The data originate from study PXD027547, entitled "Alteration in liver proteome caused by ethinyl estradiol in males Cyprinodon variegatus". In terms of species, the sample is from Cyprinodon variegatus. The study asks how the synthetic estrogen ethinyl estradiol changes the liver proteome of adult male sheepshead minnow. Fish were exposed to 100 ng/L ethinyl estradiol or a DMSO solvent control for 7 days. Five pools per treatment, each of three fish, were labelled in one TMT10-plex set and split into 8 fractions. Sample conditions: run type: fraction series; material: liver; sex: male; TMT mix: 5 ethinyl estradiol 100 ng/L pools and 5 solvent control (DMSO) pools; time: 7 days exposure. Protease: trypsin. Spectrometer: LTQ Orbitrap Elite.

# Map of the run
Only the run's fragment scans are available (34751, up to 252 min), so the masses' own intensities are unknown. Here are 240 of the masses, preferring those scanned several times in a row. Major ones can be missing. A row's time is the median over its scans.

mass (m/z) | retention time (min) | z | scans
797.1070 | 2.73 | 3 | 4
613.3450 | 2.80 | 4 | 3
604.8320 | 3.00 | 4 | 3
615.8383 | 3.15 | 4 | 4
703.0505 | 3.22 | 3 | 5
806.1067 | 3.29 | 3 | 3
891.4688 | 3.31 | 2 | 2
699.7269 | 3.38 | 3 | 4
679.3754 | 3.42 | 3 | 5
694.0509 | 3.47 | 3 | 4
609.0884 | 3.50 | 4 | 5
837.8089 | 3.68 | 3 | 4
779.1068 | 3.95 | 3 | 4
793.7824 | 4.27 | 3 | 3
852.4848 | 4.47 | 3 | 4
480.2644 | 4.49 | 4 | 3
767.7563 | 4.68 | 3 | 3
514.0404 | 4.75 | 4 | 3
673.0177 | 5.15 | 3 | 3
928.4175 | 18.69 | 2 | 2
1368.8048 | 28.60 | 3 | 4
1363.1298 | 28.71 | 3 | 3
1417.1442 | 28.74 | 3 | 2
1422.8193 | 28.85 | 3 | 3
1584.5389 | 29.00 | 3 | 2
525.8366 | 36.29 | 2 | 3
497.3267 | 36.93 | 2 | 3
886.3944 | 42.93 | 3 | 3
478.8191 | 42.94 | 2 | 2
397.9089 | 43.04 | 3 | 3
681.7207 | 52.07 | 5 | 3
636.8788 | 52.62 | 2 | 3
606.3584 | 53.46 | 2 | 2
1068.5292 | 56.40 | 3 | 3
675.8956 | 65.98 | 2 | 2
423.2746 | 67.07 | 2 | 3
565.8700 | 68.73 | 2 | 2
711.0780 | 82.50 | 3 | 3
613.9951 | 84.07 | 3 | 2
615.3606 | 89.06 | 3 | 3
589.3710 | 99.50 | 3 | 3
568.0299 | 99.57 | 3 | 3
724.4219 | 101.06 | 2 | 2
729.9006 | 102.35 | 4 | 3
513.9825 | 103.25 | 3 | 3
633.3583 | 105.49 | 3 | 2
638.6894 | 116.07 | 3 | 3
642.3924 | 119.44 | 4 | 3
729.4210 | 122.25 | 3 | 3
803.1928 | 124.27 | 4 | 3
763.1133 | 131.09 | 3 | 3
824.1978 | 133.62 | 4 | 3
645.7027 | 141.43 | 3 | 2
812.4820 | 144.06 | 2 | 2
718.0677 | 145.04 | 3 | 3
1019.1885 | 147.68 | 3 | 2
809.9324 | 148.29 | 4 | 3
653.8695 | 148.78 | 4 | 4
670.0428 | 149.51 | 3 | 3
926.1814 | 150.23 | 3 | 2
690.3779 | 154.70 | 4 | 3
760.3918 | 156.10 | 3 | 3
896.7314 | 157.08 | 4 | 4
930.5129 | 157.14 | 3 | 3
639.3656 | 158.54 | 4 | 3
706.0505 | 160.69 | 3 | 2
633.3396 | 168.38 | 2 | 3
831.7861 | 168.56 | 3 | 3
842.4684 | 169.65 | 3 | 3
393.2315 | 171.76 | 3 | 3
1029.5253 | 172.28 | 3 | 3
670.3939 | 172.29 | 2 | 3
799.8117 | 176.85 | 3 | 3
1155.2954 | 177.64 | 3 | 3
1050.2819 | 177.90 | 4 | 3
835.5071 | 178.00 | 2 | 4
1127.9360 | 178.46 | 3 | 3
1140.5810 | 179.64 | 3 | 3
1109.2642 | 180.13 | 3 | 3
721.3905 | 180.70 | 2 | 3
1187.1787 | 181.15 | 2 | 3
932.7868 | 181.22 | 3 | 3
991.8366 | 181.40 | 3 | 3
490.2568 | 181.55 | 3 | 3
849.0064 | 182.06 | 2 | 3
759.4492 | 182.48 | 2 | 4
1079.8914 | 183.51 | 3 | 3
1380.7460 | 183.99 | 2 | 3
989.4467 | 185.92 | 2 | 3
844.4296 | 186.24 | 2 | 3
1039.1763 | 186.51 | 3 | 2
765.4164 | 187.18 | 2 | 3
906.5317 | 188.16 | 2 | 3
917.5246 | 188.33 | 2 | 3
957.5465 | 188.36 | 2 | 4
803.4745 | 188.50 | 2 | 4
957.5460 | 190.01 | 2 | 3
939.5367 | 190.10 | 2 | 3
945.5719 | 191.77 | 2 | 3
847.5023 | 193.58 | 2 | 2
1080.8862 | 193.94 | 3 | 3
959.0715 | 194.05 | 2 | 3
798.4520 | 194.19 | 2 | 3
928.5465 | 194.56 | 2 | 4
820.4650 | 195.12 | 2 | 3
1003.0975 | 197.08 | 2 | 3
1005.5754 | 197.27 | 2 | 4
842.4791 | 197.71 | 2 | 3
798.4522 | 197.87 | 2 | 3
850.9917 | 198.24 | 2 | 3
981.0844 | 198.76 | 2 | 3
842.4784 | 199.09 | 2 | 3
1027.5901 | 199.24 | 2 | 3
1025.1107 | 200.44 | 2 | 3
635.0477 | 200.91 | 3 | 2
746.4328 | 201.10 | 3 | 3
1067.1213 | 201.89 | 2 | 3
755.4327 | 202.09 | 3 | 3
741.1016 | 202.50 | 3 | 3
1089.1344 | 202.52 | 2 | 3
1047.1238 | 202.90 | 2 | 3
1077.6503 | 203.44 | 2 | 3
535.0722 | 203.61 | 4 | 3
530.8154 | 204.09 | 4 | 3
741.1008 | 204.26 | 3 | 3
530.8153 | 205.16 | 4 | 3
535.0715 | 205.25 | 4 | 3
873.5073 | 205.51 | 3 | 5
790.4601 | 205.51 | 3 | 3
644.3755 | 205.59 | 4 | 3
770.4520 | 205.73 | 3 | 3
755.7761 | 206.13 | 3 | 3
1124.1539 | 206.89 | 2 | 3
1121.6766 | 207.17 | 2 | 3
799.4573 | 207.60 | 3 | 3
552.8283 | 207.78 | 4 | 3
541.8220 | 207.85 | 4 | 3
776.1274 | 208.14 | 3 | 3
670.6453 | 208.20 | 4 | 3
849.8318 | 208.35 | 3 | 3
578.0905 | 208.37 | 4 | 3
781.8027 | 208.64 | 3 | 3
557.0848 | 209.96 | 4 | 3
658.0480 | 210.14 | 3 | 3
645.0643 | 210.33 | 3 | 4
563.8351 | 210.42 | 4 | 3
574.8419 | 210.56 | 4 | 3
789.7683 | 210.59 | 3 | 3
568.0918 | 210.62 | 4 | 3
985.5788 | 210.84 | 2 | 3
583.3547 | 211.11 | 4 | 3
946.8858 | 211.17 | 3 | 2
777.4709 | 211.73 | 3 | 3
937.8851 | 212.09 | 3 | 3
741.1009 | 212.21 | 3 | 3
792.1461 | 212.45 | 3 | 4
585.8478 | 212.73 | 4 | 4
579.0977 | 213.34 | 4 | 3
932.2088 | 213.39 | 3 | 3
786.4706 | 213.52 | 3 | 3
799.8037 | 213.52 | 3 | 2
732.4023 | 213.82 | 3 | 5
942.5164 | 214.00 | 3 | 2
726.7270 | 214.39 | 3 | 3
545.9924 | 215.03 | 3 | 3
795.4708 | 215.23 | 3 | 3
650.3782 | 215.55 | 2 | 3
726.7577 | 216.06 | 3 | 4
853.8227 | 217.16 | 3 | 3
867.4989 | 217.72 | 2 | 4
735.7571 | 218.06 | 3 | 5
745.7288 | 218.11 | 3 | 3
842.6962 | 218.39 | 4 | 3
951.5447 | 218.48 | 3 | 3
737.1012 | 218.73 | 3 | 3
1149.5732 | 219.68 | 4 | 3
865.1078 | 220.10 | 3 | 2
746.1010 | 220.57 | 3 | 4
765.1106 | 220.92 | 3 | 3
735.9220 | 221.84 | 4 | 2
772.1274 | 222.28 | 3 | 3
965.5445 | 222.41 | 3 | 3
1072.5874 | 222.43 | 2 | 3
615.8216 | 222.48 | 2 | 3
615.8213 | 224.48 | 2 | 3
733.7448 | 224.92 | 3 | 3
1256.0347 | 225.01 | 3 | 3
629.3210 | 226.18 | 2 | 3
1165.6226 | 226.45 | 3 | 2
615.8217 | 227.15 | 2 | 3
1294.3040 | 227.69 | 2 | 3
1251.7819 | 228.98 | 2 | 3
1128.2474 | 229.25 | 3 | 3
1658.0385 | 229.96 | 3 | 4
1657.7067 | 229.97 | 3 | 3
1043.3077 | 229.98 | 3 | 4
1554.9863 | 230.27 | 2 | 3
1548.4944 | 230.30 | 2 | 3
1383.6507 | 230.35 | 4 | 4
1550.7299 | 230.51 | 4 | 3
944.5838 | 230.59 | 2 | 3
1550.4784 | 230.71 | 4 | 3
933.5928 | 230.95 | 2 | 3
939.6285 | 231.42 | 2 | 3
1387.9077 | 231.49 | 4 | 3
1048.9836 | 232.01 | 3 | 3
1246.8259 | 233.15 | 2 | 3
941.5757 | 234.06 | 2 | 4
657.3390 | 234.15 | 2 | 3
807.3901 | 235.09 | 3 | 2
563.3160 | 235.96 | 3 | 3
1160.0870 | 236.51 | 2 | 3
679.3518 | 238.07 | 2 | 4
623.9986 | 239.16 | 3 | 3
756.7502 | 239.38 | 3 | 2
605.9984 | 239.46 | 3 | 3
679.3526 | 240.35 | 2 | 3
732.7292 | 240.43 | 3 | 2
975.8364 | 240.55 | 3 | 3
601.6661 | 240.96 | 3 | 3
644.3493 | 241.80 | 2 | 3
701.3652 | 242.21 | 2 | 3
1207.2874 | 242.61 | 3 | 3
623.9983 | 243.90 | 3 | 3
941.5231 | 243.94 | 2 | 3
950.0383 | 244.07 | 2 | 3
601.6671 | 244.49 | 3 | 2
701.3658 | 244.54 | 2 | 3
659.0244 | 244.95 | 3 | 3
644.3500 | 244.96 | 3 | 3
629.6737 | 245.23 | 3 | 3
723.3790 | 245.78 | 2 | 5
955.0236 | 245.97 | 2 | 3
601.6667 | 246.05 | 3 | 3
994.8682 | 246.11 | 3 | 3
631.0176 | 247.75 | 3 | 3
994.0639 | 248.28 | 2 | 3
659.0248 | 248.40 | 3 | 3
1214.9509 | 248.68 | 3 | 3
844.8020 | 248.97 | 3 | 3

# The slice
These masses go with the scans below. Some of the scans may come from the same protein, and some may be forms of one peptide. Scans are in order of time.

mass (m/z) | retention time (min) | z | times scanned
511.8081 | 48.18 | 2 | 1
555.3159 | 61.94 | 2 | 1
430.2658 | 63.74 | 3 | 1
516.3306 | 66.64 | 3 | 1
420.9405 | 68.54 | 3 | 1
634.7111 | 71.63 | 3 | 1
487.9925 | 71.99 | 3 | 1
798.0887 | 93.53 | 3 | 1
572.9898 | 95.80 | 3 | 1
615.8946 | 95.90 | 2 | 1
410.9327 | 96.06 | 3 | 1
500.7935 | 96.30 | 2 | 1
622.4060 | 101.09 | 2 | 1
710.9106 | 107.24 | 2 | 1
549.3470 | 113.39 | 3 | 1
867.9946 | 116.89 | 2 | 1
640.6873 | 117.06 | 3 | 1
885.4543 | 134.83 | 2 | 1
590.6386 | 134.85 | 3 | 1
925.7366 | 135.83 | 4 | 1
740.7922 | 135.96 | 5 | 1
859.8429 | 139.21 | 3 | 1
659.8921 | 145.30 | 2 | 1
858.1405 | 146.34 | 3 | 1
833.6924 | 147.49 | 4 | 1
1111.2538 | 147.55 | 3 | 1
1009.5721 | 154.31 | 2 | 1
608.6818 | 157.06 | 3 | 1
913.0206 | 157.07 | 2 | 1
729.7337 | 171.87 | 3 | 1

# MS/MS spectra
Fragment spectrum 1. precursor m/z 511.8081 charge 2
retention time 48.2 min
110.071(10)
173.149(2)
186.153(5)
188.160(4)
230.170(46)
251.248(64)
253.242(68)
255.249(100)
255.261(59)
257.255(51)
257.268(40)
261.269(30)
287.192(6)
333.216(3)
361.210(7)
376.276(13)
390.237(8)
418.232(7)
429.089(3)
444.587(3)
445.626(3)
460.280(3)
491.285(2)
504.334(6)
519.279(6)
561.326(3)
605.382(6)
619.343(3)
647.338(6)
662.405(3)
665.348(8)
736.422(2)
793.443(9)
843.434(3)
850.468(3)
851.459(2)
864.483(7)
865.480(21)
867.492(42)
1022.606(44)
Interpreted peaks: no ion series assigned
Best candidate: unassigned

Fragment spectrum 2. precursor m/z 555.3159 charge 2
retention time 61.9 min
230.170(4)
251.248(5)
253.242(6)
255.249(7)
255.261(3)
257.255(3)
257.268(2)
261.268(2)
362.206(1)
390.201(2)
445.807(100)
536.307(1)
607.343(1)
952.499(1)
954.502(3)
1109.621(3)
Interpreted peaks:
- 536.31: y2+
- 607.34: y3+
- 1109.62: p+
- 230.17: cleaved tag
Best candidate: FLLEAC[Carbamidomethyl]K[TMT6plex]
Conf.: tentative
Protein: glutaminase (A0A3Q2DRM4), if the peptide is right

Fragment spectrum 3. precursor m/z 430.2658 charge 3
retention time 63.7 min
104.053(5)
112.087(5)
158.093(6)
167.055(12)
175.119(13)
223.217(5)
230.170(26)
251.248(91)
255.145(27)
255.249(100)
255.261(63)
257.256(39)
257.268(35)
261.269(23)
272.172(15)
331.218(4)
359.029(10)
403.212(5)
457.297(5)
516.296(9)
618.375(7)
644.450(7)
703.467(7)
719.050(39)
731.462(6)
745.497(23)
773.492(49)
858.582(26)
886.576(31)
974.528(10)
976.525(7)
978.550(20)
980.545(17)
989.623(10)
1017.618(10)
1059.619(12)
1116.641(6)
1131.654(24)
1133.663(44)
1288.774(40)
Interpreted peaks:
- 175.12: y1+
- 272.17: y2+
- 403.21: y3+
- 516.30: y4+
- 644.45: b2+
- 773.49: b3+
- 886.58: b4+
- 1017.62: b5+
- 158.09: y1-NH3+
- 255.15: y2-NH3+
- 745.50: a3+
- 858.58: a4+
- 989.62: a5+
- 1288.77: p+
- 104.05: M immonium
- 112.09: R-NH3 immonium
- 230.17: cleaved tag
Best candidate: [TMT6plex]-GK[TMT6plex]ELMPR
Conf.: firm
Protein: alcohol dehydrogenase (NADP(+)) (A0A3Q2FT72)

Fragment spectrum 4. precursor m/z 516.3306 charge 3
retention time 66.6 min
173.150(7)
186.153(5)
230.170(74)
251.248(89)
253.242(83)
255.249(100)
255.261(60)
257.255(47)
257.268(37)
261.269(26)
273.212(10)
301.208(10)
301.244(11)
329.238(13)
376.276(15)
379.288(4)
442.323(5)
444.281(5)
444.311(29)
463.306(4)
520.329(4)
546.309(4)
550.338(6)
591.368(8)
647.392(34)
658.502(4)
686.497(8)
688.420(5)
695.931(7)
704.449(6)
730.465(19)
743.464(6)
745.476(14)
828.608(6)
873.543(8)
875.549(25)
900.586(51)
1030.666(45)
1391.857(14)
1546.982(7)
Interpreted peaks:
- 376.28: y1+
- 463.31: y2+
- 550.34: y3+
- 647.39: y4+
- 329.24: b1+
- 686.50: b2+
- 900.59: b4+
- 301.24: a1+
- 658.50: a2+
- 1546.98: p+
- 230.17: cleaved tag
Best candidate: [TMT6plex]-VK[TMT6plex]VDPSSK[TMT6plex]
Conf.: firm
Protein: Protein disulfide-isomerase A5 (A0A3Q2DAV5)

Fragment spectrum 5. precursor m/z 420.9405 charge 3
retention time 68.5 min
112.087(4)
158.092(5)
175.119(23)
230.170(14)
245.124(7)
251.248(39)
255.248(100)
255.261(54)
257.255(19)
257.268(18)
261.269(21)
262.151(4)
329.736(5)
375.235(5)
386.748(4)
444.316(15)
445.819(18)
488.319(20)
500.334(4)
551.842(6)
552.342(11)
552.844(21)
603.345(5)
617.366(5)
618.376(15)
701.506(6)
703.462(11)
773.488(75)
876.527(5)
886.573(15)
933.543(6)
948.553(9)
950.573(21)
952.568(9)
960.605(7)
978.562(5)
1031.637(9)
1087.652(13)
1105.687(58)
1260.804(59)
Interpreted peaks:
- 175.12: y1+
- 262.15: y2+
- 375.24: y3+
- 488.32: y4+
- 603.35: y5+
- 960.61: y6+
- 329.74: b2++
- 773.49: b3+
- 886.57: b4+
- 500.33: b5++
- 158.09: y1-NH3+
- 245.12: y2-NH3+
- 1260.80: p+
- 112.09: R-NH3 immonium
- 230.17: cleaved tag
Best candidate: [TMT6plex]-AK[TMT6plex]DILSR
Conf.: firm
Protein: hexokinase (A0A3Q2CRP7)

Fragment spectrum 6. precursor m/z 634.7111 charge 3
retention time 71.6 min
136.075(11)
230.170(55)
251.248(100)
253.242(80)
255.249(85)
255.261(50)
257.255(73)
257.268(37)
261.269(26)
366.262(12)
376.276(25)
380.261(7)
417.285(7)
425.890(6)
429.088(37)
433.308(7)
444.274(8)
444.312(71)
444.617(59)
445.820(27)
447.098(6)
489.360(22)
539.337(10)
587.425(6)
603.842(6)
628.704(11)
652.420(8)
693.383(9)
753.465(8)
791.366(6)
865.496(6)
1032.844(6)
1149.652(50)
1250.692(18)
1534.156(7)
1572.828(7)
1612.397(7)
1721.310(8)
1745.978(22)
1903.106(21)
Interpreted peaks:
- 376.28: y1+
- 489.36: y2+
- 652.42: y3+
- 753.47: y4+
- 587.43: b1+
- 380.26: b3++
- 1149.65: b7+
- 1250.69: b8+
- 628.70: p-H2O+++
- 136.08: Y immonium
- 230.17: cleaved tag
Best candidate: [TMT6plex]-K[TMT6plex]TATSSDTYLK[TMT6plex]
Conf.: firm
Protein: Protein disulfide-isomerase A5 (A0A3Q2DAV5)

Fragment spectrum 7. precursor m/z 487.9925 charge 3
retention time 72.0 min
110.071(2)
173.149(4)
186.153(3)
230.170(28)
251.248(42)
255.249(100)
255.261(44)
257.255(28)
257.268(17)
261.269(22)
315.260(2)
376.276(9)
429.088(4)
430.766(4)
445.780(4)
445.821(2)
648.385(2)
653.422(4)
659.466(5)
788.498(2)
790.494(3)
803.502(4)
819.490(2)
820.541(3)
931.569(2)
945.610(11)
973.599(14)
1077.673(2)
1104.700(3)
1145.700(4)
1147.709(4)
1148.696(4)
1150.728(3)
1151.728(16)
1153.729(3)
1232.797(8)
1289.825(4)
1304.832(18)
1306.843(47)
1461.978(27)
Interpreted peaks:
- 376.28: y1+
- 659.47: y4+
- 803.50: b3+
- 430.77: b4++
- 973.60: b5+
- 945.61: a5+
- 230.17: cleaved tag
Best candidate: [TMT6plex]-SK[TMT6plex]EGLIK[TMT6plex]
Conf.: good
Protein: hexokinase (A0A3Q2CRP7)

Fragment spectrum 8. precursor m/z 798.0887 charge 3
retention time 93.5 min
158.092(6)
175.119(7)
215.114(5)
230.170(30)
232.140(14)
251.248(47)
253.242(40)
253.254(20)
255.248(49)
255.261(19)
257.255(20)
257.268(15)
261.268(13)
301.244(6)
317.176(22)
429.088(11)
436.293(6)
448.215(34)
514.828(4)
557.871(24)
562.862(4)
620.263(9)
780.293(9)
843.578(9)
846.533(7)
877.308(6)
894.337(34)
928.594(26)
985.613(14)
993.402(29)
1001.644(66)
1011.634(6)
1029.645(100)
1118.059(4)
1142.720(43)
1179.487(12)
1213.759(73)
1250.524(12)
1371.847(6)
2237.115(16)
Interpreted peaks:
- 175.12: y1+
- 232.14: y2+
- 448.22: y4+
- 620.26: y6+
- 780.29: y7+
- 894.34: y8+
- 993.40: y9+
- 1179.49: y10+
- 1250.52: y11+
- 436.29: b4++
- 928.59: b5+
- 1029.65: b6+
- 1142.72: b7+
- 1213.76: b8+
- 158.09: y1-NH3+
- 215.11: y2-NH3+
- 877.31: y8-NH3+
- 1011.63: b6-H2O+
- 562.86: b7-H2O++
- 301.24: a1+
- 1001.64: a6+
- 230.17: cleaved tag
Best candidate: [TMT6plex]-VK[TMT6plex]GQGTIAWVNC[Carbamidomethyl]GDSEGR
Conf.: firm
Protein: Protein disulfide-isomerase A5 (A0A3Q2DAV5)

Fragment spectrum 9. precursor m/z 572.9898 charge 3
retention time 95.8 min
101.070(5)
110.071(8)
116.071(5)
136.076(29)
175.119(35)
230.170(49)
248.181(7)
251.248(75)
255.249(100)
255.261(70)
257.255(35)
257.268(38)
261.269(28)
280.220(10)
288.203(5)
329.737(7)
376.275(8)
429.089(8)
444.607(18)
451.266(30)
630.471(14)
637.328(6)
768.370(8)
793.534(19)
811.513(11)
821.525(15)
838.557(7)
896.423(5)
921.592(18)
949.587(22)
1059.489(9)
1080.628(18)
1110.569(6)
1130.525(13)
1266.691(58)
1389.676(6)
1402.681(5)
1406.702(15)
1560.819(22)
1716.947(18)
Interpreted peaks:
- 175.12: y1+
- 288.20: y2+
- 451.27: y3+
- 637.33: y5+
- 768.37: y6+
- 896.42: y7+
- 1059.49: y8+
- 1130.53: y9+
- 329.74: b2++
- 821.53: b3+
- 949.59: b4+
- 1080.63: b5+
- 1266.69: b7+
- 630.47: a2+
- 793.53: a3+
- 921.59: a4+
- 1716.95: p+
- 101.07: Q immonium
- 136.08: Y immonium
- 230.17: cleaved tag
Best candidate: [TMT6plex]-K[TMT6plex]AYQMADYLR
Conf.: firm
Protein: Profilin (A0A3Q2DDB5)

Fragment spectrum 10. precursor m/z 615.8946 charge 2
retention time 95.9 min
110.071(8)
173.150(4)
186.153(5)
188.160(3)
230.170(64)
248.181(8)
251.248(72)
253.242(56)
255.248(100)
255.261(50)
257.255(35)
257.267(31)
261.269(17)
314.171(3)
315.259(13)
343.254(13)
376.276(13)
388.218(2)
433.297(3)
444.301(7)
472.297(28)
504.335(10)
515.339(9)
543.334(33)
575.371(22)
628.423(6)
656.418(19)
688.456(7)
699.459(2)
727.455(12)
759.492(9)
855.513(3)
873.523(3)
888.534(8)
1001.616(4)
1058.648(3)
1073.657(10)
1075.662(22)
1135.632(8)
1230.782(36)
Interpreted peaks:
- 376.28: y1+
- 504.34: y2+
- 575.37: y3+
- 688.46: y4+
- 759.49: y5+
- 888.53: y6+
- 343.25: b1+
- 472.30: b2+
- 543.33: b3+
- 656.42: b4+
- 727.46: b5+
- 855.51: b6+
- 315.26: a1+
- 444.30: a2+
- 515.34: a3+
- 628.42: a4+
- 699.46: a5+
- 1230.78: p+
- 314.17: int EAI
- 230.17: cleaved tag
Best candidate: [TMT6plex]-LEAIAQK[TMT6plex]
Conf.: firm
Protein: alcohol dehydrogenase (NADP(+)) (A0A3Q2FT72)

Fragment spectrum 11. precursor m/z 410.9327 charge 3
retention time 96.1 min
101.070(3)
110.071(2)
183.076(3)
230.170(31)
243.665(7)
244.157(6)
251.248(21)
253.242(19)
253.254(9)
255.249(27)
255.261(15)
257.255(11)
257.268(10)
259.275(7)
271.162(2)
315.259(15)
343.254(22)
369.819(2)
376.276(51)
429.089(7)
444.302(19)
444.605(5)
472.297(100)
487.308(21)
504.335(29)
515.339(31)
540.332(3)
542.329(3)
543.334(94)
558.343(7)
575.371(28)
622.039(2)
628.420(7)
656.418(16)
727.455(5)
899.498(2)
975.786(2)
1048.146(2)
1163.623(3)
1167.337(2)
The same neutral mass as scan 10, in a different charge state and at about the same time. The peaks in common include scan 10's b1+, b2+, b3+, b4+, b5+, y1+, y2+ and y3+.
Interpreted peaks:
- 376.28: y1+
- 504.34: y2+
- 575.37: y3+
- 343.25: b1+
- 472.30: b2+
- 543.33: b3+
- 656.42: b4+
- 727.46: b5+
- 487.31: y2-NH3+
- 244.16: y2-NH3++
- 558.34: y3-NH3+
- 315.26: a1+
- 444.30: a2+
- 515.34: a3+
- 628.42: a4+
- 101.07: Q immonium
- 230.17: cleaved tag
Best candidate: [TMT6plex]-LEAIAQK[TMT6plex]
Conf.: firm
Protein: alcohol dehydrogenase (NADP(+)) (A0A3Q2FT72)

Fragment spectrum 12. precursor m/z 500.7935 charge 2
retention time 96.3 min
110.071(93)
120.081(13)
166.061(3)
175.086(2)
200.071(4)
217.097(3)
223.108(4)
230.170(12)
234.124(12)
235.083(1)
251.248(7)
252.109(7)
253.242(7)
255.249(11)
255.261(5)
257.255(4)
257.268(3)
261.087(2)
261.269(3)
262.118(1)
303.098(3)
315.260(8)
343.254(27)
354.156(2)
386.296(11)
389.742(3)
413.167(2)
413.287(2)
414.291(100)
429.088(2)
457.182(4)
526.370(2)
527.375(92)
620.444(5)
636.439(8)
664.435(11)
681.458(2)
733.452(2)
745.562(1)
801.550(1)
Interpreted peaks:
- 223.11: y2+
- 343.25: b1+
- 414.29: b2+
- 527.38: b3+
- 664.44: b4+
- 389.74: b5++
- 457.18: y4-NH3+
- 315.26: a1+
- 386.30: a2+
- 636.44: a4+
- 234.12: int NF-CO
- 252.11: int HN
- 262.12: int NF
- 110.07: H immonium
- 120.08: F immonium
- 230.17: cleaved tag
Best candidate: [TMT6plex]-LAIHNFG
Conf.: good
Protein: Nuclear transport factor 2 (A0A3Q2CHV6)

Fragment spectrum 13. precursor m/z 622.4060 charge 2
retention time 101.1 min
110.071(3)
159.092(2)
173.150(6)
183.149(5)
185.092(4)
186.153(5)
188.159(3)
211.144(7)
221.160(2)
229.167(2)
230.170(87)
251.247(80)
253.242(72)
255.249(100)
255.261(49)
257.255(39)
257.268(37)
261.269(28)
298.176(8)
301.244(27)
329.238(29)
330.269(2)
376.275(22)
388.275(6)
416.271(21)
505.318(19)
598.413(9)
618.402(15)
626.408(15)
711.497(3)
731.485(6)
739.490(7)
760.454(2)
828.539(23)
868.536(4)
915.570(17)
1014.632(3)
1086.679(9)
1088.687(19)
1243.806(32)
Interpreted peaks:
- 376.28: y1+
- 505.32: y2+
- 618.40: y3+
- 731.49: y4+
- 828.54: y5+
- 915.57: y6+
- 329.24: b1+
- 416.27: b2+
- 626.41: b4+
- 739.49: b5+
- 868.54: b6+
- 301.24: a1+
- 388.28: a2+
- 598.41: a4+
- 711.50: a5+
- 1243.81: p+
- 298.18: int SPL
- 230.17: cleaved tag
Best candidate: [TMT6plex]-VSPLIEK[TMT6plex]
Conf.: firm
Protein: Protein disulfide-isomerase A5 (A0A3Q2DAV5)

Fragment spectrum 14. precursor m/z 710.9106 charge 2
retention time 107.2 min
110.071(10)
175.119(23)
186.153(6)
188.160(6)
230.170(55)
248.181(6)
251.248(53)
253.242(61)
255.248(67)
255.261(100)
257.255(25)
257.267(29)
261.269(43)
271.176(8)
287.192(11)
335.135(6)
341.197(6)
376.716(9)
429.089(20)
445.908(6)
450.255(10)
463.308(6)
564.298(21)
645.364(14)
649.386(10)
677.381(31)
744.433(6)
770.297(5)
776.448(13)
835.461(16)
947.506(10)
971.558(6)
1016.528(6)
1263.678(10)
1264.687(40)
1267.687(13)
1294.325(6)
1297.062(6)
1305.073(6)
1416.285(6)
Interpreted peaks:
- 175.12: y1+
- 645.36: y6+
- 744.43: y7+
- 971.56: y9+
- 287.19: b1+
- 450.26: b2+
- 564.30: b3+
- 677.38: b4+
- 776.45: b5+
- 947.51: b7+
- 271.18: y2-NH3+
- 1016.53: b8-H2O+
- 649.39: a4+
- 230.17: cleaved tag
Best candidate: [TMT6plex]-GYNLVGNSVLR
Conf.: firm
Protein: Sushi domain-containing protein (A0A3Q2D168)

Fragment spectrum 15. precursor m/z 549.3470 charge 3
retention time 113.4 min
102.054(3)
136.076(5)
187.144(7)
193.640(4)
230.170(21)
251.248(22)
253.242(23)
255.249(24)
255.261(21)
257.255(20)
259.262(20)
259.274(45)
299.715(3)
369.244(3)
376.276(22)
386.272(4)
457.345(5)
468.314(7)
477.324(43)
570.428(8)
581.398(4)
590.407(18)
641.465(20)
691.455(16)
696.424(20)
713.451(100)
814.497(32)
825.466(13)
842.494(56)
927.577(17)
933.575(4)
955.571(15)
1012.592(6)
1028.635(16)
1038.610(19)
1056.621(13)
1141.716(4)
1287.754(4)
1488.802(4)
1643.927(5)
Interpreted peaks:
- 376.28: y1+
- 477.32: y2+
- 590.41: y3+
- 691.46: y4+
- 933.58: y6+
- 386.27: b1+
- 193.64: b1++
- 299.72: b3++
- 713.45: b4+
- 842.49: b5+
- 955.57: b6+
- 1056.62: b7+
- 468.31: b2-NH3+
- 581.40: b3-NH3+
- 696.42: b4-NH3+
- 825.47: b5-NH3+
- 1038.61: b7-H2O+
- 457.35: a2+
- 570.43: a3+
- 814.50: a5+
- 927.58: a6+
- 1028.64: a7+
- 102.05: E immonium
- 230.17: cleaved tag
Best candidate: [TMT6plex]-RVLDELTLTK[TMT6plex]
Conf.: firm
Protein: Keratin, type I cytoskeletal 10 (KRT10, P13645, Homo sapiens) (or a close relative), a common contaminant

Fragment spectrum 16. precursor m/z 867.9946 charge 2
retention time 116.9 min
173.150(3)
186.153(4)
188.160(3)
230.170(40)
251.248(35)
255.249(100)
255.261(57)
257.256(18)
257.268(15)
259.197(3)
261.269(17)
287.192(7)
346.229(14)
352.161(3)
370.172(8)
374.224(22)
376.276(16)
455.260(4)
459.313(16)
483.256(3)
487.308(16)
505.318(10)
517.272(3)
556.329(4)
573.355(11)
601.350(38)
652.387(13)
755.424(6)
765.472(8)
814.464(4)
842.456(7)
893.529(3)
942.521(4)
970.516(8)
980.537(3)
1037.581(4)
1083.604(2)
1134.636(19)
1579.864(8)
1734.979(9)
Interpreted peaks:
- 376.28: y1+
- 505.32: y2+
- 652.39: y3+
- 765.47: y4+
- 893.53: y5+
- 1037.58: y7+
- 1134.64: y8+
- 287.19: b1+
- 374.22: b2+
- 487.31: b3+
- 601.35: b4+
- 755.42: b6+
- 842.46: b7+
- 970.52: b8+
- 1083.60: b9+
- 259.20: a1+
- 346.23: a2+
- 459.31: a3+
- 573.36: a4+
- 814.46: a7+
- 942.52: a8+
- 1734.98: p+
- 370.17: int PGSQ
- 483.26: int PGSQL
- 230.17: cleaved tag
Best candidate: [TMT6plex]-GSLNPGSQLFEK[TMT6plex]
Conf.: firm
Protein: hexokinase (A0A3Q2CRP7)

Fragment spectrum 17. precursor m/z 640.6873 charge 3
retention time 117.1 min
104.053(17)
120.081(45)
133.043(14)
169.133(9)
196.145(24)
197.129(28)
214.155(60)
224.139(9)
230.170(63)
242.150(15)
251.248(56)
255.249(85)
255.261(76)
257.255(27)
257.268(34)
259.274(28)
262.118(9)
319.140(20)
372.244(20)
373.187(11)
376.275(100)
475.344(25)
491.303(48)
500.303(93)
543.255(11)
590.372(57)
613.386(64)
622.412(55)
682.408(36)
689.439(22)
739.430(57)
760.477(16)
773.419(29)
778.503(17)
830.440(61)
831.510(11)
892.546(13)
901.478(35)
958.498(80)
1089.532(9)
Interpreted peaks:
- 376.28: y1+
- 491.30: y2+
- 590.37: y3+
- 689.44: y4+
- 760.48: y5+
- 831.51: y6+
- 372.24: b2+
- 500.30: b3+
- 613.39: b4+
- 773.42: b5+
- 830.44: b6+
- 901.48: b7+
- 958.50: b8+
- 1089.53: b9+
- 214.16: int QL-CO
- 242.15: int QL
- 373.19: int MAAV
- 104.05: M immonium
- 133.04: C(cam) immonium
- 230.17: cleaved tag
Best candidate: [TMT6plex]-AAQLC[Carbamidomethyl]GAGMAAVVDK[TMT6plex]
Conf.: tentative
Next best: [TMT6plex]-AAQIC[Carbamidomethyl]GAGMAAVVDK[TMT6plex] (speculative)
The sequence fits with Ile and with Leu.
Protein: hexokinase (A0A3Q2CRP7)

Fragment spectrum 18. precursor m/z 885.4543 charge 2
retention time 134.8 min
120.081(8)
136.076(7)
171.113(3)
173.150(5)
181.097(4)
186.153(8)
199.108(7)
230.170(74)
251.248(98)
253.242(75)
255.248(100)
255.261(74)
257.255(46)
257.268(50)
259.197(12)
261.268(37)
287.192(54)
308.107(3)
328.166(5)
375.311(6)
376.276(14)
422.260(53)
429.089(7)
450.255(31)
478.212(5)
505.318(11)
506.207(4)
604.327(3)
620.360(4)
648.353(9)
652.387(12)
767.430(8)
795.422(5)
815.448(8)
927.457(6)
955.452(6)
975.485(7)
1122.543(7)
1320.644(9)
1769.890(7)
Interpreted peaks:
- 376.28: y1+
- 505.32: y2+
- 652.39: y3+
- 815.45: y4+
- 975.49: y5+
- 1122.54: y6+
- 1320.64: y8+
- 287.19: b1+
- 450.26: b2+
- 648.35: b4+
- 795.42: b5+
- 955.45: b6+
- 259.20: a1+
- 422.26: a2+
- 620.36: a4+
- 767.43: a5+
- 927.46: a6+
- 1769.89: p+
- 506.21: int PTFC[Carbamidomethyl]
- 120.08: F immonium
- 136.08: Y immonium
- 230.17: cleaved tag
Best candidate: [TMT6plex]-GYPTFC[Carbamidomethyl]YFEK[TMT6plex]
Conf.: firm
Protein: Protein disulfide-isomerase A5 (A0A3Q2DAV5)

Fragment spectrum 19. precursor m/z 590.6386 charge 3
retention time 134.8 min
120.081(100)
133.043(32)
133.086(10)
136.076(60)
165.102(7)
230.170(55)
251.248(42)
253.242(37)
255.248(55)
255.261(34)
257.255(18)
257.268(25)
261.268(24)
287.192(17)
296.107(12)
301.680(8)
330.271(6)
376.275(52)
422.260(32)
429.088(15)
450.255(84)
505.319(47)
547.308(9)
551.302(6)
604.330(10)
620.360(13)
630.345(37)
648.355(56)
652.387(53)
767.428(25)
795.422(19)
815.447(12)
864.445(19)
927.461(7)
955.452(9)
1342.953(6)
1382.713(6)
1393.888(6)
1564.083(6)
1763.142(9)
The same neutral mass as scan 18, at another charge and at about the same time. Recurring here: that scan's b2+, b4+, b5+, b6+, y1+, y2+, y3+ and y4+.
Interpreted peaks:
- 376.28: y1+
- 505.32: y2+
- 652.39: y3+
- 815.45: y4+
- 287.19: b1+
- 450.26: b2+
- 547.31: b3+
- 648.36: b4+
- 795.42: b5+
- 955.45: b6+
- 630.35: b4-H2O+
- 422.26: a2+
- 620.36: a4+
- 767.43: a5+
- 927.46: a6+
- 120.08: F immonium
- 133.04: C(cam) immonium
- 136.08: Y immonium
- 230.17: cleaved tag
Best candidate: [TMT6plex]-GYPTFC[Carbamidomethyl]YFEK[TMT6plex]
Conf.: firm
Protein: Protein disulfide-isomerase A5 (A0A3Q2DAV5)

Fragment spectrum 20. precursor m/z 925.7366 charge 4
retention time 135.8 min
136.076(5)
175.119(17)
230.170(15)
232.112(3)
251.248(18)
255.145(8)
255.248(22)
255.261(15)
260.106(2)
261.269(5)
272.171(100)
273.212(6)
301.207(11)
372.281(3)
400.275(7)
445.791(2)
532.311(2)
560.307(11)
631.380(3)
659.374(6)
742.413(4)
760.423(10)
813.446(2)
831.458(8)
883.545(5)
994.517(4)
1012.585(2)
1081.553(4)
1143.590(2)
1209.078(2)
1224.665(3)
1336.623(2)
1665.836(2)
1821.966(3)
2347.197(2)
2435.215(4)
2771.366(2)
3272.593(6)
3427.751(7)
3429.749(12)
Interpreted peaks:
- 175.12: y1+
- 272.17: y2+
- 301.21: b1+
- 400.28: b2+
- 560.31: b3+
- 659.37: b4+
- 760.42: b5+
- 831.46: b6+
- 994.52: b7+
- 1081.55: b8+
- 1143.59: b28+++
- 255.15: y2-NH3+
- 1821.97: y14-H2O+
- 742.41: b5-H2O+
- 813.45: b6-H2O+
- 273.21: a1+
- 372.28: a2+
- 532.31: a3+
- 631.38: a4+
- 232.11: int VC[Carbamidomethyl]-CO
- 260.11: int VC[Carbamidomethyl]
- 883.55: int PSLLK[TMT6plex]D
- 136.08: Y immonium
- 230.17: cleaved tag
Best candidate: [TMT6plex]-AVC[Carbamidomethyl]VTAYSPLGSGDRPWASPDEPSLLK[TMT6plex]DPR
Conf.: good
Protein: alcohol dehydrogenase (NADP(+)) (A0A3Q2FT72)

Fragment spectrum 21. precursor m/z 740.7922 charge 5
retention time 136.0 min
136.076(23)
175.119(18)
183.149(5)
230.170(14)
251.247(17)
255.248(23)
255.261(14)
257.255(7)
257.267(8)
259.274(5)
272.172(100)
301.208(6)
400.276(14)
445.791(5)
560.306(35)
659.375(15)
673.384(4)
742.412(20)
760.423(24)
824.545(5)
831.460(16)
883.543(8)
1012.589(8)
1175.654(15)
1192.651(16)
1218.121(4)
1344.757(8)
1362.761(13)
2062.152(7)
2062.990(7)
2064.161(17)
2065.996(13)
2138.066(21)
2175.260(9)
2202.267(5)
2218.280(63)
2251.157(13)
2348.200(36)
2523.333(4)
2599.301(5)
Same neutral mass as scan 20, at another charge and at about the same time. The peaks in common include scan 20's b1+, b2+, b3+, b4+, b5+, b6+, y1+ and y2+.
Interpreted peaks:
- 175.12: y1+
- 272.17: y2+
- 301.21: b1+
- 400.28: b2+
- 560.31: b3+
- 659.38: b4+
- 760.42: b5+
- 831.46: b6+
- 742.41: b5-H2O+
- 883.54: int PSLLK[TMT6plex]D
- 136.08: Y immonium
- 230.17: cleaved tag
Best candidate: [TMT6plex]-AVC[Carbamidomethyl]VTAYSPLGSGDRPWASPDEPSLLK[TMT6plex]DPR
Conf.: good
Protein: alcohol dehydrogenase (NADP(+)) (A0A3Q2FT72)

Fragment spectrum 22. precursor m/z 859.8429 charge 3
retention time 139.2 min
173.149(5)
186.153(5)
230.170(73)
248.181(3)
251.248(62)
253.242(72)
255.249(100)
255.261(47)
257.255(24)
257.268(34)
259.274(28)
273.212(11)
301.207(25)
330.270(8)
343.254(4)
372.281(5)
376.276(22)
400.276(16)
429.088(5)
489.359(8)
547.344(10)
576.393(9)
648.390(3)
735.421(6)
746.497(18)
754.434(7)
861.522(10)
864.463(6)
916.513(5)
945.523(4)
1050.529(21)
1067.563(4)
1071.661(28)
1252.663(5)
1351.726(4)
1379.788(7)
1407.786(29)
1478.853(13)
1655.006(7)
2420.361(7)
Interpreted peaks:
- 376.28: y1+
- 489.36: y2+
- 576.39: y3+
- 746.50: y5+
- 861.52: y6+
- 1071.66: y8+
- 301.21: b1+
- 400.28: b2+
- 547.34: b3+
- 648.39: b4+
- 735.42: b5+
- 864.46: b6+
- 1050.53: b8+
- 1407.79: b9+
- 916.51: b13++
- 273.21: a1+
- 372.28: a2+
- 1379.79: a9+
- 230.17: cleaved tag
Best candidate: [TMT6plex]-AVFTSEADK[TMT6plex]VPIDGLSIK[TMT6plex]
Conf.: firm
Protein: Protein phosphatase 6, regulatory subunit 2b (A0A3Q2CE26)

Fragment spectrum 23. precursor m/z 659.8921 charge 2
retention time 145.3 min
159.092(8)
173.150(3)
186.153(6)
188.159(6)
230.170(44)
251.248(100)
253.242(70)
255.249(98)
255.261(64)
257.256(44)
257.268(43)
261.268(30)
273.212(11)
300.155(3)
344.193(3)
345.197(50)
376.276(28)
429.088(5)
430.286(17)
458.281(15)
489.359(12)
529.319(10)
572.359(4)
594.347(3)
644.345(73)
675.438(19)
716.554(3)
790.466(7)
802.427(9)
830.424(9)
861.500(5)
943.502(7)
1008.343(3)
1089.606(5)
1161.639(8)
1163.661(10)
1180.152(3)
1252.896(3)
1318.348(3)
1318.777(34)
Interpreted peaks:
- 376.28: y1+
- 489.36: y2+
- 675.44: y3+
- 790.47: y4+
- 861.50: y5+
- 345.20: b1+
- 458.28: b2+
- 529.32: b3+
- 644.35: b4+
- 830.42: b5+
- 943.50: b6+
- 430.29: a2+
- 802.43: a5+
- 1318.78: p+
- 300.16: int IAD
- 159.09: W immonium
- 230.17: cleaved tag
Best candidate: [TMT6plex]-DIADWLK[TMT6plex]
Conf.: good
Protein: Protein disulfide-isomerase A5 (A0A3Q2DAV5)

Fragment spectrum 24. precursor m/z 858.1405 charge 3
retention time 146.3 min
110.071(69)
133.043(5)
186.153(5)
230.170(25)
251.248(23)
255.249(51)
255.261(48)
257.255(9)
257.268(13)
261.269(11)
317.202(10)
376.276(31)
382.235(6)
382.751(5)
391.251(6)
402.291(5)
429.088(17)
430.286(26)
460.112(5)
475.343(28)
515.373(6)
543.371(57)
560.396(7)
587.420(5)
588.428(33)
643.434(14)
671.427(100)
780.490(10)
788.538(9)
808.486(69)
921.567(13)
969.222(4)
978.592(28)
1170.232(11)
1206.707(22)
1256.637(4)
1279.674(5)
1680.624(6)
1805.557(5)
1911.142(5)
Interpreted peaks:
- 376.28: y1+
- 475.34: y2+
- 588.43: y3+
- 788.54: y5+
- 1279.67: y9+
- 317.20: b1+
- 430.29: b2+
- 543.37: b3+
- 671.43: b4+
- 808.49: b5+
- 921.57: b6+
- 978.59: b7+
- 1206.71: b9+
- 402.29: a2+
- 515.37: a3+
- 643.43: a4+
- 780.49: a5+
- 110.07: H immonium
- 133.04: C(cam) immonium
- 230.17: cleaved tag
Best candidate: [TMT6plex]-SILQHLGLDSTC[Carbamidomethyl]DDSIIVK[TMT6plex]
Conf.: firm
Protein: hexokinase (A0A3Q2CRP7)

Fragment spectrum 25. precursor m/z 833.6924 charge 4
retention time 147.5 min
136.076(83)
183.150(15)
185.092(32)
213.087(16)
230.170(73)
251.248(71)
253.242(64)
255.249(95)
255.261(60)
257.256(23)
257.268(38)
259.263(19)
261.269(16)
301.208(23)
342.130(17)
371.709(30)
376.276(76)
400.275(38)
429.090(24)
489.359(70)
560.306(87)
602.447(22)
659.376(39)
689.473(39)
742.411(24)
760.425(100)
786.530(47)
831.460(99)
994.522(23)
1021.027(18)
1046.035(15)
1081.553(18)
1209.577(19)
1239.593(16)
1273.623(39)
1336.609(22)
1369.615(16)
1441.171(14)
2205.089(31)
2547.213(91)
Against scan 20, this peptide measures about 368.18 Da lighter. The peaks in common include that scan's b1+, b2+, b3+, b4+, b5+, b6+, b7+ and b8+.
Interpreted peaks:
- 376.28: y1+
- 489.36: y2+
- 602.45: y3+
- 689.47: y4+
- 786.53: y5+
- 1021.03: y17++
- 301.21: b1+
- 400.28: b2+
- 560.31: b3+
- 659.38: b4+
- 760.43: b5+
- 831.46: b6+
- 994.52: b7+
- 1081.55: b8+
- 2205.09: b19+
- 1273.62: b22++
- 742.41: b5-H2O+
- 185.09: int SP
- 213.09: int PD
- 342.13: int PDE
- 136.08: Y immonium
- 230.17: cleaved tag
Best candidate: [TMT6plex]-AVC[Carbamidomethyl]VTAYSPLGSGDRPWASPDEPSLLK[TMT6plex]
Conf.: firm
Protein: alcohol dehydrogenase (NADP(+)) (A0A3Q2FT72)

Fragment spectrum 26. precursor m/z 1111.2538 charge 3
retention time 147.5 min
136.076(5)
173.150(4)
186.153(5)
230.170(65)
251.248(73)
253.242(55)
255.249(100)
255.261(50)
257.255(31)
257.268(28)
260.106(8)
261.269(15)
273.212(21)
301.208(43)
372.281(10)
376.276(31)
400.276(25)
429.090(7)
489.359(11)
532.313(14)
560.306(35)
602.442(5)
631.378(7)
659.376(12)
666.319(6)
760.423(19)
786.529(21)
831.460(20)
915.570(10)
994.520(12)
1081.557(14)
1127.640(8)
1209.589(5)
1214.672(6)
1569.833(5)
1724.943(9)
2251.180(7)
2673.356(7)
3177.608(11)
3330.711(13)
The same neutral mass as scan 25, at another charge and at about the same time. Shared peaks include scan 25's b5+, b6+, b7+, b8+, y1+, y2+, y3+ and y5+.
Interpreted peaks:
- 376.28: y1+
- 489.36: y2+
- 602.44: y3+
- 786.53: y5+
- 915.57: y6+
- 1127.64: y8+
- 1214.67: y9+
- 1724.94: y13+
- 2251.18: y19+
- 2673.36: y23+
- 301.21: b1+
- 400.28: b2+
- 560.31: b3+
- 659.38: b4+
- 760.42: b5+
- 831.46: b6+
- 994.52: b7+
- 1081.56: b8+
- 273.21: a1+
- 372.28: a2+
- 532.31: a3+
- 631.38: a4+
- 260.11: int VC[Carbamidomethyl]
- 136.08: Y immonium
- 230.17: cleaved tag
Best candidate: [TMT6plex]-AVC[Carbamidomethyl]VTAYSPLGSGDRPWASPDEPSLLK[TMT6plex]
Conf.: firm
Protein: alcohol dehydrogenase (NADP(+)) (A0A3Q2FT72)

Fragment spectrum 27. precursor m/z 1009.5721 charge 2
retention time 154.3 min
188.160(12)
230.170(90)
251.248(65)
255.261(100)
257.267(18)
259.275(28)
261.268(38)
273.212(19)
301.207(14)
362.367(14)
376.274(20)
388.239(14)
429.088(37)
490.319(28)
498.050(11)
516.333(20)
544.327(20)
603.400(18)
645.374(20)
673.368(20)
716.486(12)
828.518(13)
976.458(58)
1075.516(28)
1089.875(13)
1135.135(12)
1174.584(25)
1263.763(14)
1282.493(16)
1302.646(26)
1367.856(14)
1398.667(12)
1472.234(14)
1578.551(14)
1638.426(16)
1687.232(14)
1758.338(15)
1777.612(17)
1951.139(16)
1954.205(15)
Interpreted peaks:
- 376.27: y1+
- 490.32: y2+
- 603.40: y3+
- 716.49: y4+
- 301.21: b1+
- 388.24: b2+
- 544.33: b4+
- 673.37: b5+
- 976.46: b8+
- 1075.52: b9+
- 1174.58: b10+
- 1302.65: b11+
- 273.21: a1+
- 516.33: a4+
- 645.37: a5+
- 230.17: cleaved tag
Best candidate: [TMT6plex]-ASGVEGMDVVQLLNK[TMT6plex]
Conf.: firm
Protein: hexokinase (A0A3Q2CRP7)

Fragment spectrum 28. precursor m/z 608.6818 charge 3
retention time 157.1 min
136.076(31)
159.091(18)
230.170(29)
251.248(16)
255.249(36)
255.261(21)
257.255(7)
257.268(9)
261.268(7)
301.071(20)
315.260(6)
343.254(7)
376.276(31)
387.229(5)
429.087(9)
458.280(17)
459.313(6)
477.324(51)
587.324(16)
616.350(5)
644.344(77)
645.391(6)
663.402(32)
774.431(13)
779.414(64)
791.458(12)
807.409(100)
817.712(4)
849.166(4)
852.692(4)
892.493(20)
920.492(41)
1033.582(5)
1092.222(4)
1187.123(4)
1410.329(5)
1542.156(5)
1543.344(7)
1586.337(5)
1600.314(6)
Interpreted peaks:
- 376.28: y1+
- 477.32: y2+
- 663.40: y3+
- 791.46: y4+
- 343.25: b1+
- 458.28: b2+
- 587.32: b3+
- 644.34: b4+
- 807.41: b5+
- 920.49: b6+
- 1033.58: b7+
- 459.31: y2-H2O+
- 645.39: y3-H2O+
- 774.43: y4-NH3+
- 387.23: y4-H2O++
- 315.26: a1+
- 616.35: a4+
- 779.41: a5+
- 892.49: a6+
- 136.08: Y immonium
- 159.09: W immonium
- 230.17: cleaved tag
Best candidate: [TMT6plex]-LDEGYLIQWTK[TMT6plex]
Conf.: firm
Protein: hexokinase (A0A3Q2CRP7)

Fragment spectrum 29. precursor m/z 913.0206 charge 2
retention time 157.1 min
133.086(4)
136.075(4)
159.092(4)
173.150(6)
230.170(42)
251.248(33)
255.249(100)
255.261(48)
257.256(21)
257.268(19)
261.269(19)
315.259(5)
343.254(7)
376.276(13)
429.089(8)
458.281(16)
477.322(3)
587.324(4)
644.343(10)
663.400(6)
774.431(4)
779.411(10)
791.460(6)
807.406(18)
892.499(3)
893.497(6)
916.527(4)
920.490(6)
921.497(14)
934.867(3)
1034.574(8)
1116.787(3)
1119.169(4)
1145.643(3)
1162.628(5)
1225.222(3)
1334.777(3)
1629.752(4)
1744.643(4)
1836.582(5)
Interpreted peaks:
- 376.28: y1+
- 477.32: y2+
- 663.40: y3+
- 791.46: y4+
- 343.25: b1+
- 458.28: b2+
- 587.32: b3+
- 644.34: b4+
- 807.41: b5+
- 920.49: b6+
- 774.43: y4-NH3+
- 315.26: a1+
- 779.41: a5+
- 892.50: a6+
- 136.08: Y immonium
- 159.09: W immonium
- 230.17: cleaved tag
- 893.50: a6+ 13C
- 921.50: b6+ 13C
Best candidate: [TMT6plex]-LDEGYLIQWTK[TMT6plex] picked at isotope +1
Conf.: firm
Protein: hexokinase (A0A3Q2CRP7)

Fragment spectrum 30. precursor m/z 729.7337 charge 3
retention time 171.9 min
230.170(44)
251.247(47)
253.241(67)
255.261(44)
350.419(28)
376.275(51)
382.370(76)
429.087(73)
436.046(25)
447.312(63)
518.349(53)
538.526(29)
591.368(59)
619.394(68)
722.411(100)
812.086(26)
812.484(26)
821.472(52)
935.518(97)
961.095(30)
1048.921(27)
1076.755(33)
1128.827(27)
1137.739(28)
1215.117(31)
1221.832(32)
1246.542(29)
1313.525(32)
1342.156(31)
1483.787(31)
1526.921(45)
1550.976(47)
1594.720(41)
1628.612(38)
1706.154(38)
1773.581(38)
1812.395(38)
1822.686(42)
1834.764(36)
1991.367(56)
Interpreted peaks:
- 376.28: y1+
- 447.31: y2+
- 518.35: y3+
- 619.39: y4+
- 591.37: b3+
- 722.41: b4+
- 821.47: b5+
- 935.52: b7+
- 230.17: cleaved tag
Best candidate: [TMT6plex]-LTFMVGGVEEEFTAAK[TMT6plex]
Conf.: good
Protein: 3-hydroxyisobutyrate dehydrogenase (A0A3Q2E582)

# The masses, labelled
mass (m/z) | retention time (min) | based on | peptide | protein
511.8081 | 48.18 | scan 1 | unlabelled | -
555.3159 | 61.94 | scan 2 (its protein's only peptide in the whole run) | FLLEAC[Carbamidomethyl]K[TMT6plex] (only a guess) | glutaminase (A0A3Q2DRM4), if the peptide is right (rests on one peptide)
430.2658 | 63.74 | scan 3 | [TMT6plex]-GK[TMT6plex]ELMPR | alcohol dehydrogenase (NADP(+)) (A0A3Q2FT72)
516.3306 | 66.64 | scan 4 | [TMT6plex]-VK[TMT6plex]VDPSSK[TMT6plex] | Protein disulfide-isomerase A5 (A0A3Q2DAV5)
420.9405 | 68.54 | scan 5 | [TMT6plex]-AK[TMT6plex]DILSR | hexokinase (A0A3Q2CRP7)
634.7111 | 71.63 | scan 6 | [TMT6plex]-K[TMT6plex]TATSSDTYLK[TMT6plex] | Protein disulfide-isomerase A5 (A0A3Q2DAV5)
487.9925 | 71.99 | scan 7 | [TMT6plex]-SK[TMT6plex]EGLIK[TMT6plex] | hexokinase (A0A3Q2CRP7)
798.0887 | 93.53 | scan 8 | [TMT6plex]-VK[TMT6plex]GQGTIAWVNC[Carbamidomethyl]GDSEGR | Protein disulfide-isomerase A5 (A0A3Q2DAV5)
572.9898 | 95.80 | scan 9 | [TMT6plex]-K[TMT6plex]AYQMADYLR | Profilin (A0A3Q2DDB5)
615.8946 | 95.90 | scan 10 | [TMT6plex]-LEAIAQK[TMT6plex] | alcohol dehydrogenase (NADP(+)) (A0A3Q2FT72)
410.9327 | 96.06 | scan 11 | [TMT6plex]-LEAIAQK[TMT6plex] | alcohol dehydrogenase (NADP(+)) (A0A3Q2FT72)
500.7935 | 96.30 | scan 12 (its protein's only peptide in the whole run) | [TMT6plex]-LAIHNFG | Nuclear transport factor 2 (A0A3Q2CHV6) (rests on one peptide)
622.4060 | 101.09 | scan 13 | [TMT6plex]-VSPLIEK[TMT6plex] | Protein disulfide-isomerase A5 (A0A3Q2DAV5)
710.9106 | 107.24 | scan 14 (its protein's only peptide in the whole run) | [TMT6plex]-GYNLVGNSVLR | Sushi domain-containing protein (A0A3Q2D168) (rests on one peptide)
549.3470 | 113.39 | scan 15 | [TMT6plex]-RVLDELTLTK[TMT6plex] | KRT10 of Homo sapiens (or a close relative), a contaminant
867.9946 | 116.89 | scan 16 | [TMT6plex]-GSLNPGSQLFEK[TMT6plex] | hexokinase (A0A3Q2CRP7)
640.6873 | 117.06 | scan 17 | [TMT6plex]-AAQLC[Carbamidomethyl]GAGMAAVVDK[TMT6plex] (I or L uncertain) | hexokinase (A0A3Q2CRP7)
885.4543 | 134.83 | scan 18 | [TMT6plex]-GYPTFC[Carbamidomethyl]YFEK[TMT6plex] | Protein disulfide-isomerase A5 (A0A3Q2DAV5)
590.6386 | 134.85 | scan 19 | [TMT6plex]-GYPTFC[Carbamidomethyl]YFEK[TMT6plex] | Protein disulfide-isomerase A5 (A0A3Q2DAV5)
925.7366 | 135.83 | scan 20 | [TMT6plex]-AVC[Carbamidomethyl]VTAYSPLGSGDRPWASPDEPSLLK[TMT6plex]DPR | alcohol dehydrogenase (NADP(+)) (A0A3Q2FT72)
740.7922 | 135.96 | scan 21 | [TMT6plex]-AVC[Carbamidomethyl]VTAYSPLGSGDRPWASPDEPSLLK[TMT6plex]DPR | alcohol dehydrogenase (NADP(+)) (A0A3Q2FT72)
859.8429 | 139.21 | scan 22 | [TMT6plex]-AVFTSEADK[TMT6plex]VPIDGLSIK[TMT6plex] | Protein phosphatase 6, regulatory subunit 2b (A0A3Q2CE26)
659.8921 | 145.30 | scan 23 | [TMT6plex]-DIADWLK[TMT6plex] | Protein disulfide-isomerase A5 (A0A3Q2DAV5)
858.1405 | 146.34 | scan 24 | [TMT6plex]-SILQHLGLDSTC[Carbamidomethyl]DDSIIVK[TMT6plex] | hexokinase (A0A3Q2CRP7)
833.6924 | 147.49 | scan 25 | [TMT6plex]-AVC[Carbamidomethyl]VTAYSPLGSGDRPWASPDEPSLLK[TMT6plex] | alcohol dehydrogenase (NADP(+)) (A0A3Q2FT72)
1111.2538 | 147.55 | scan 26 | [TMT6plex]-AVC[Carbamidomethyl]VTAYSPLGSGDRPWASPDEPSLLK[TMT6plex] | alcohol dehydrogenase (NADP(+)) (A0A3Q2FT72)
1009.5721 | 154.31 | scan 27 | [TMT6plex]-ASGVEGMDVVQLLNK[TMT6plex] | hexokinase (A0A3Q2CRP7)
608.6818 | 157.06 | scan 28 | [TMT6plex]-LDEGYLIQWTK[TMT6plex] | hexokinase (A0A3Q2CRP7)
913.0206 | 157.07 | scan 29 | [TMT6plex]-LDEGYLIQWTK[TMT6plex] picked at isotope +1 | hexokinase (A0A3Q2CRP7)
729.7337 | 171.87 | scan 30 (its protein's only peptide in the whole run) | [TMT6plex]-LTFMVGGVEEEFTAAK[TMT6plex] | 3-hydroxyisobutyrate dehydrogenase (A0A3Q2E582) (rests on one peptide)

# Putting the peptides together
- Scans 3, 10, 11, 20, 21, 25 and 26: 4 peptides of alcohol dehydrogenase (NADP(+)) (A0A3Q2FT72). These scans cover residues 120-126 and 203-239 of its 324 residues.
- Scans 4, 6, 8, 13, 18, 19 and 23: 6 peptides of Protein disulfide-isomerase A5 (A0A3Q2DAV5). These scans cover residues 33-39, 62-72, 81-98, 104-111, 233-242 and 258-264 of its 323 residues.
- Scans 5, 7, 16, 17, 24, 27, 28 and 29: 7 peptides of hexokinase (A0A3Q2CRP7). These scans cover residues 163-173, 177-191, 284-295, 345-358, 802-820 and 830-844 of its 918 residues.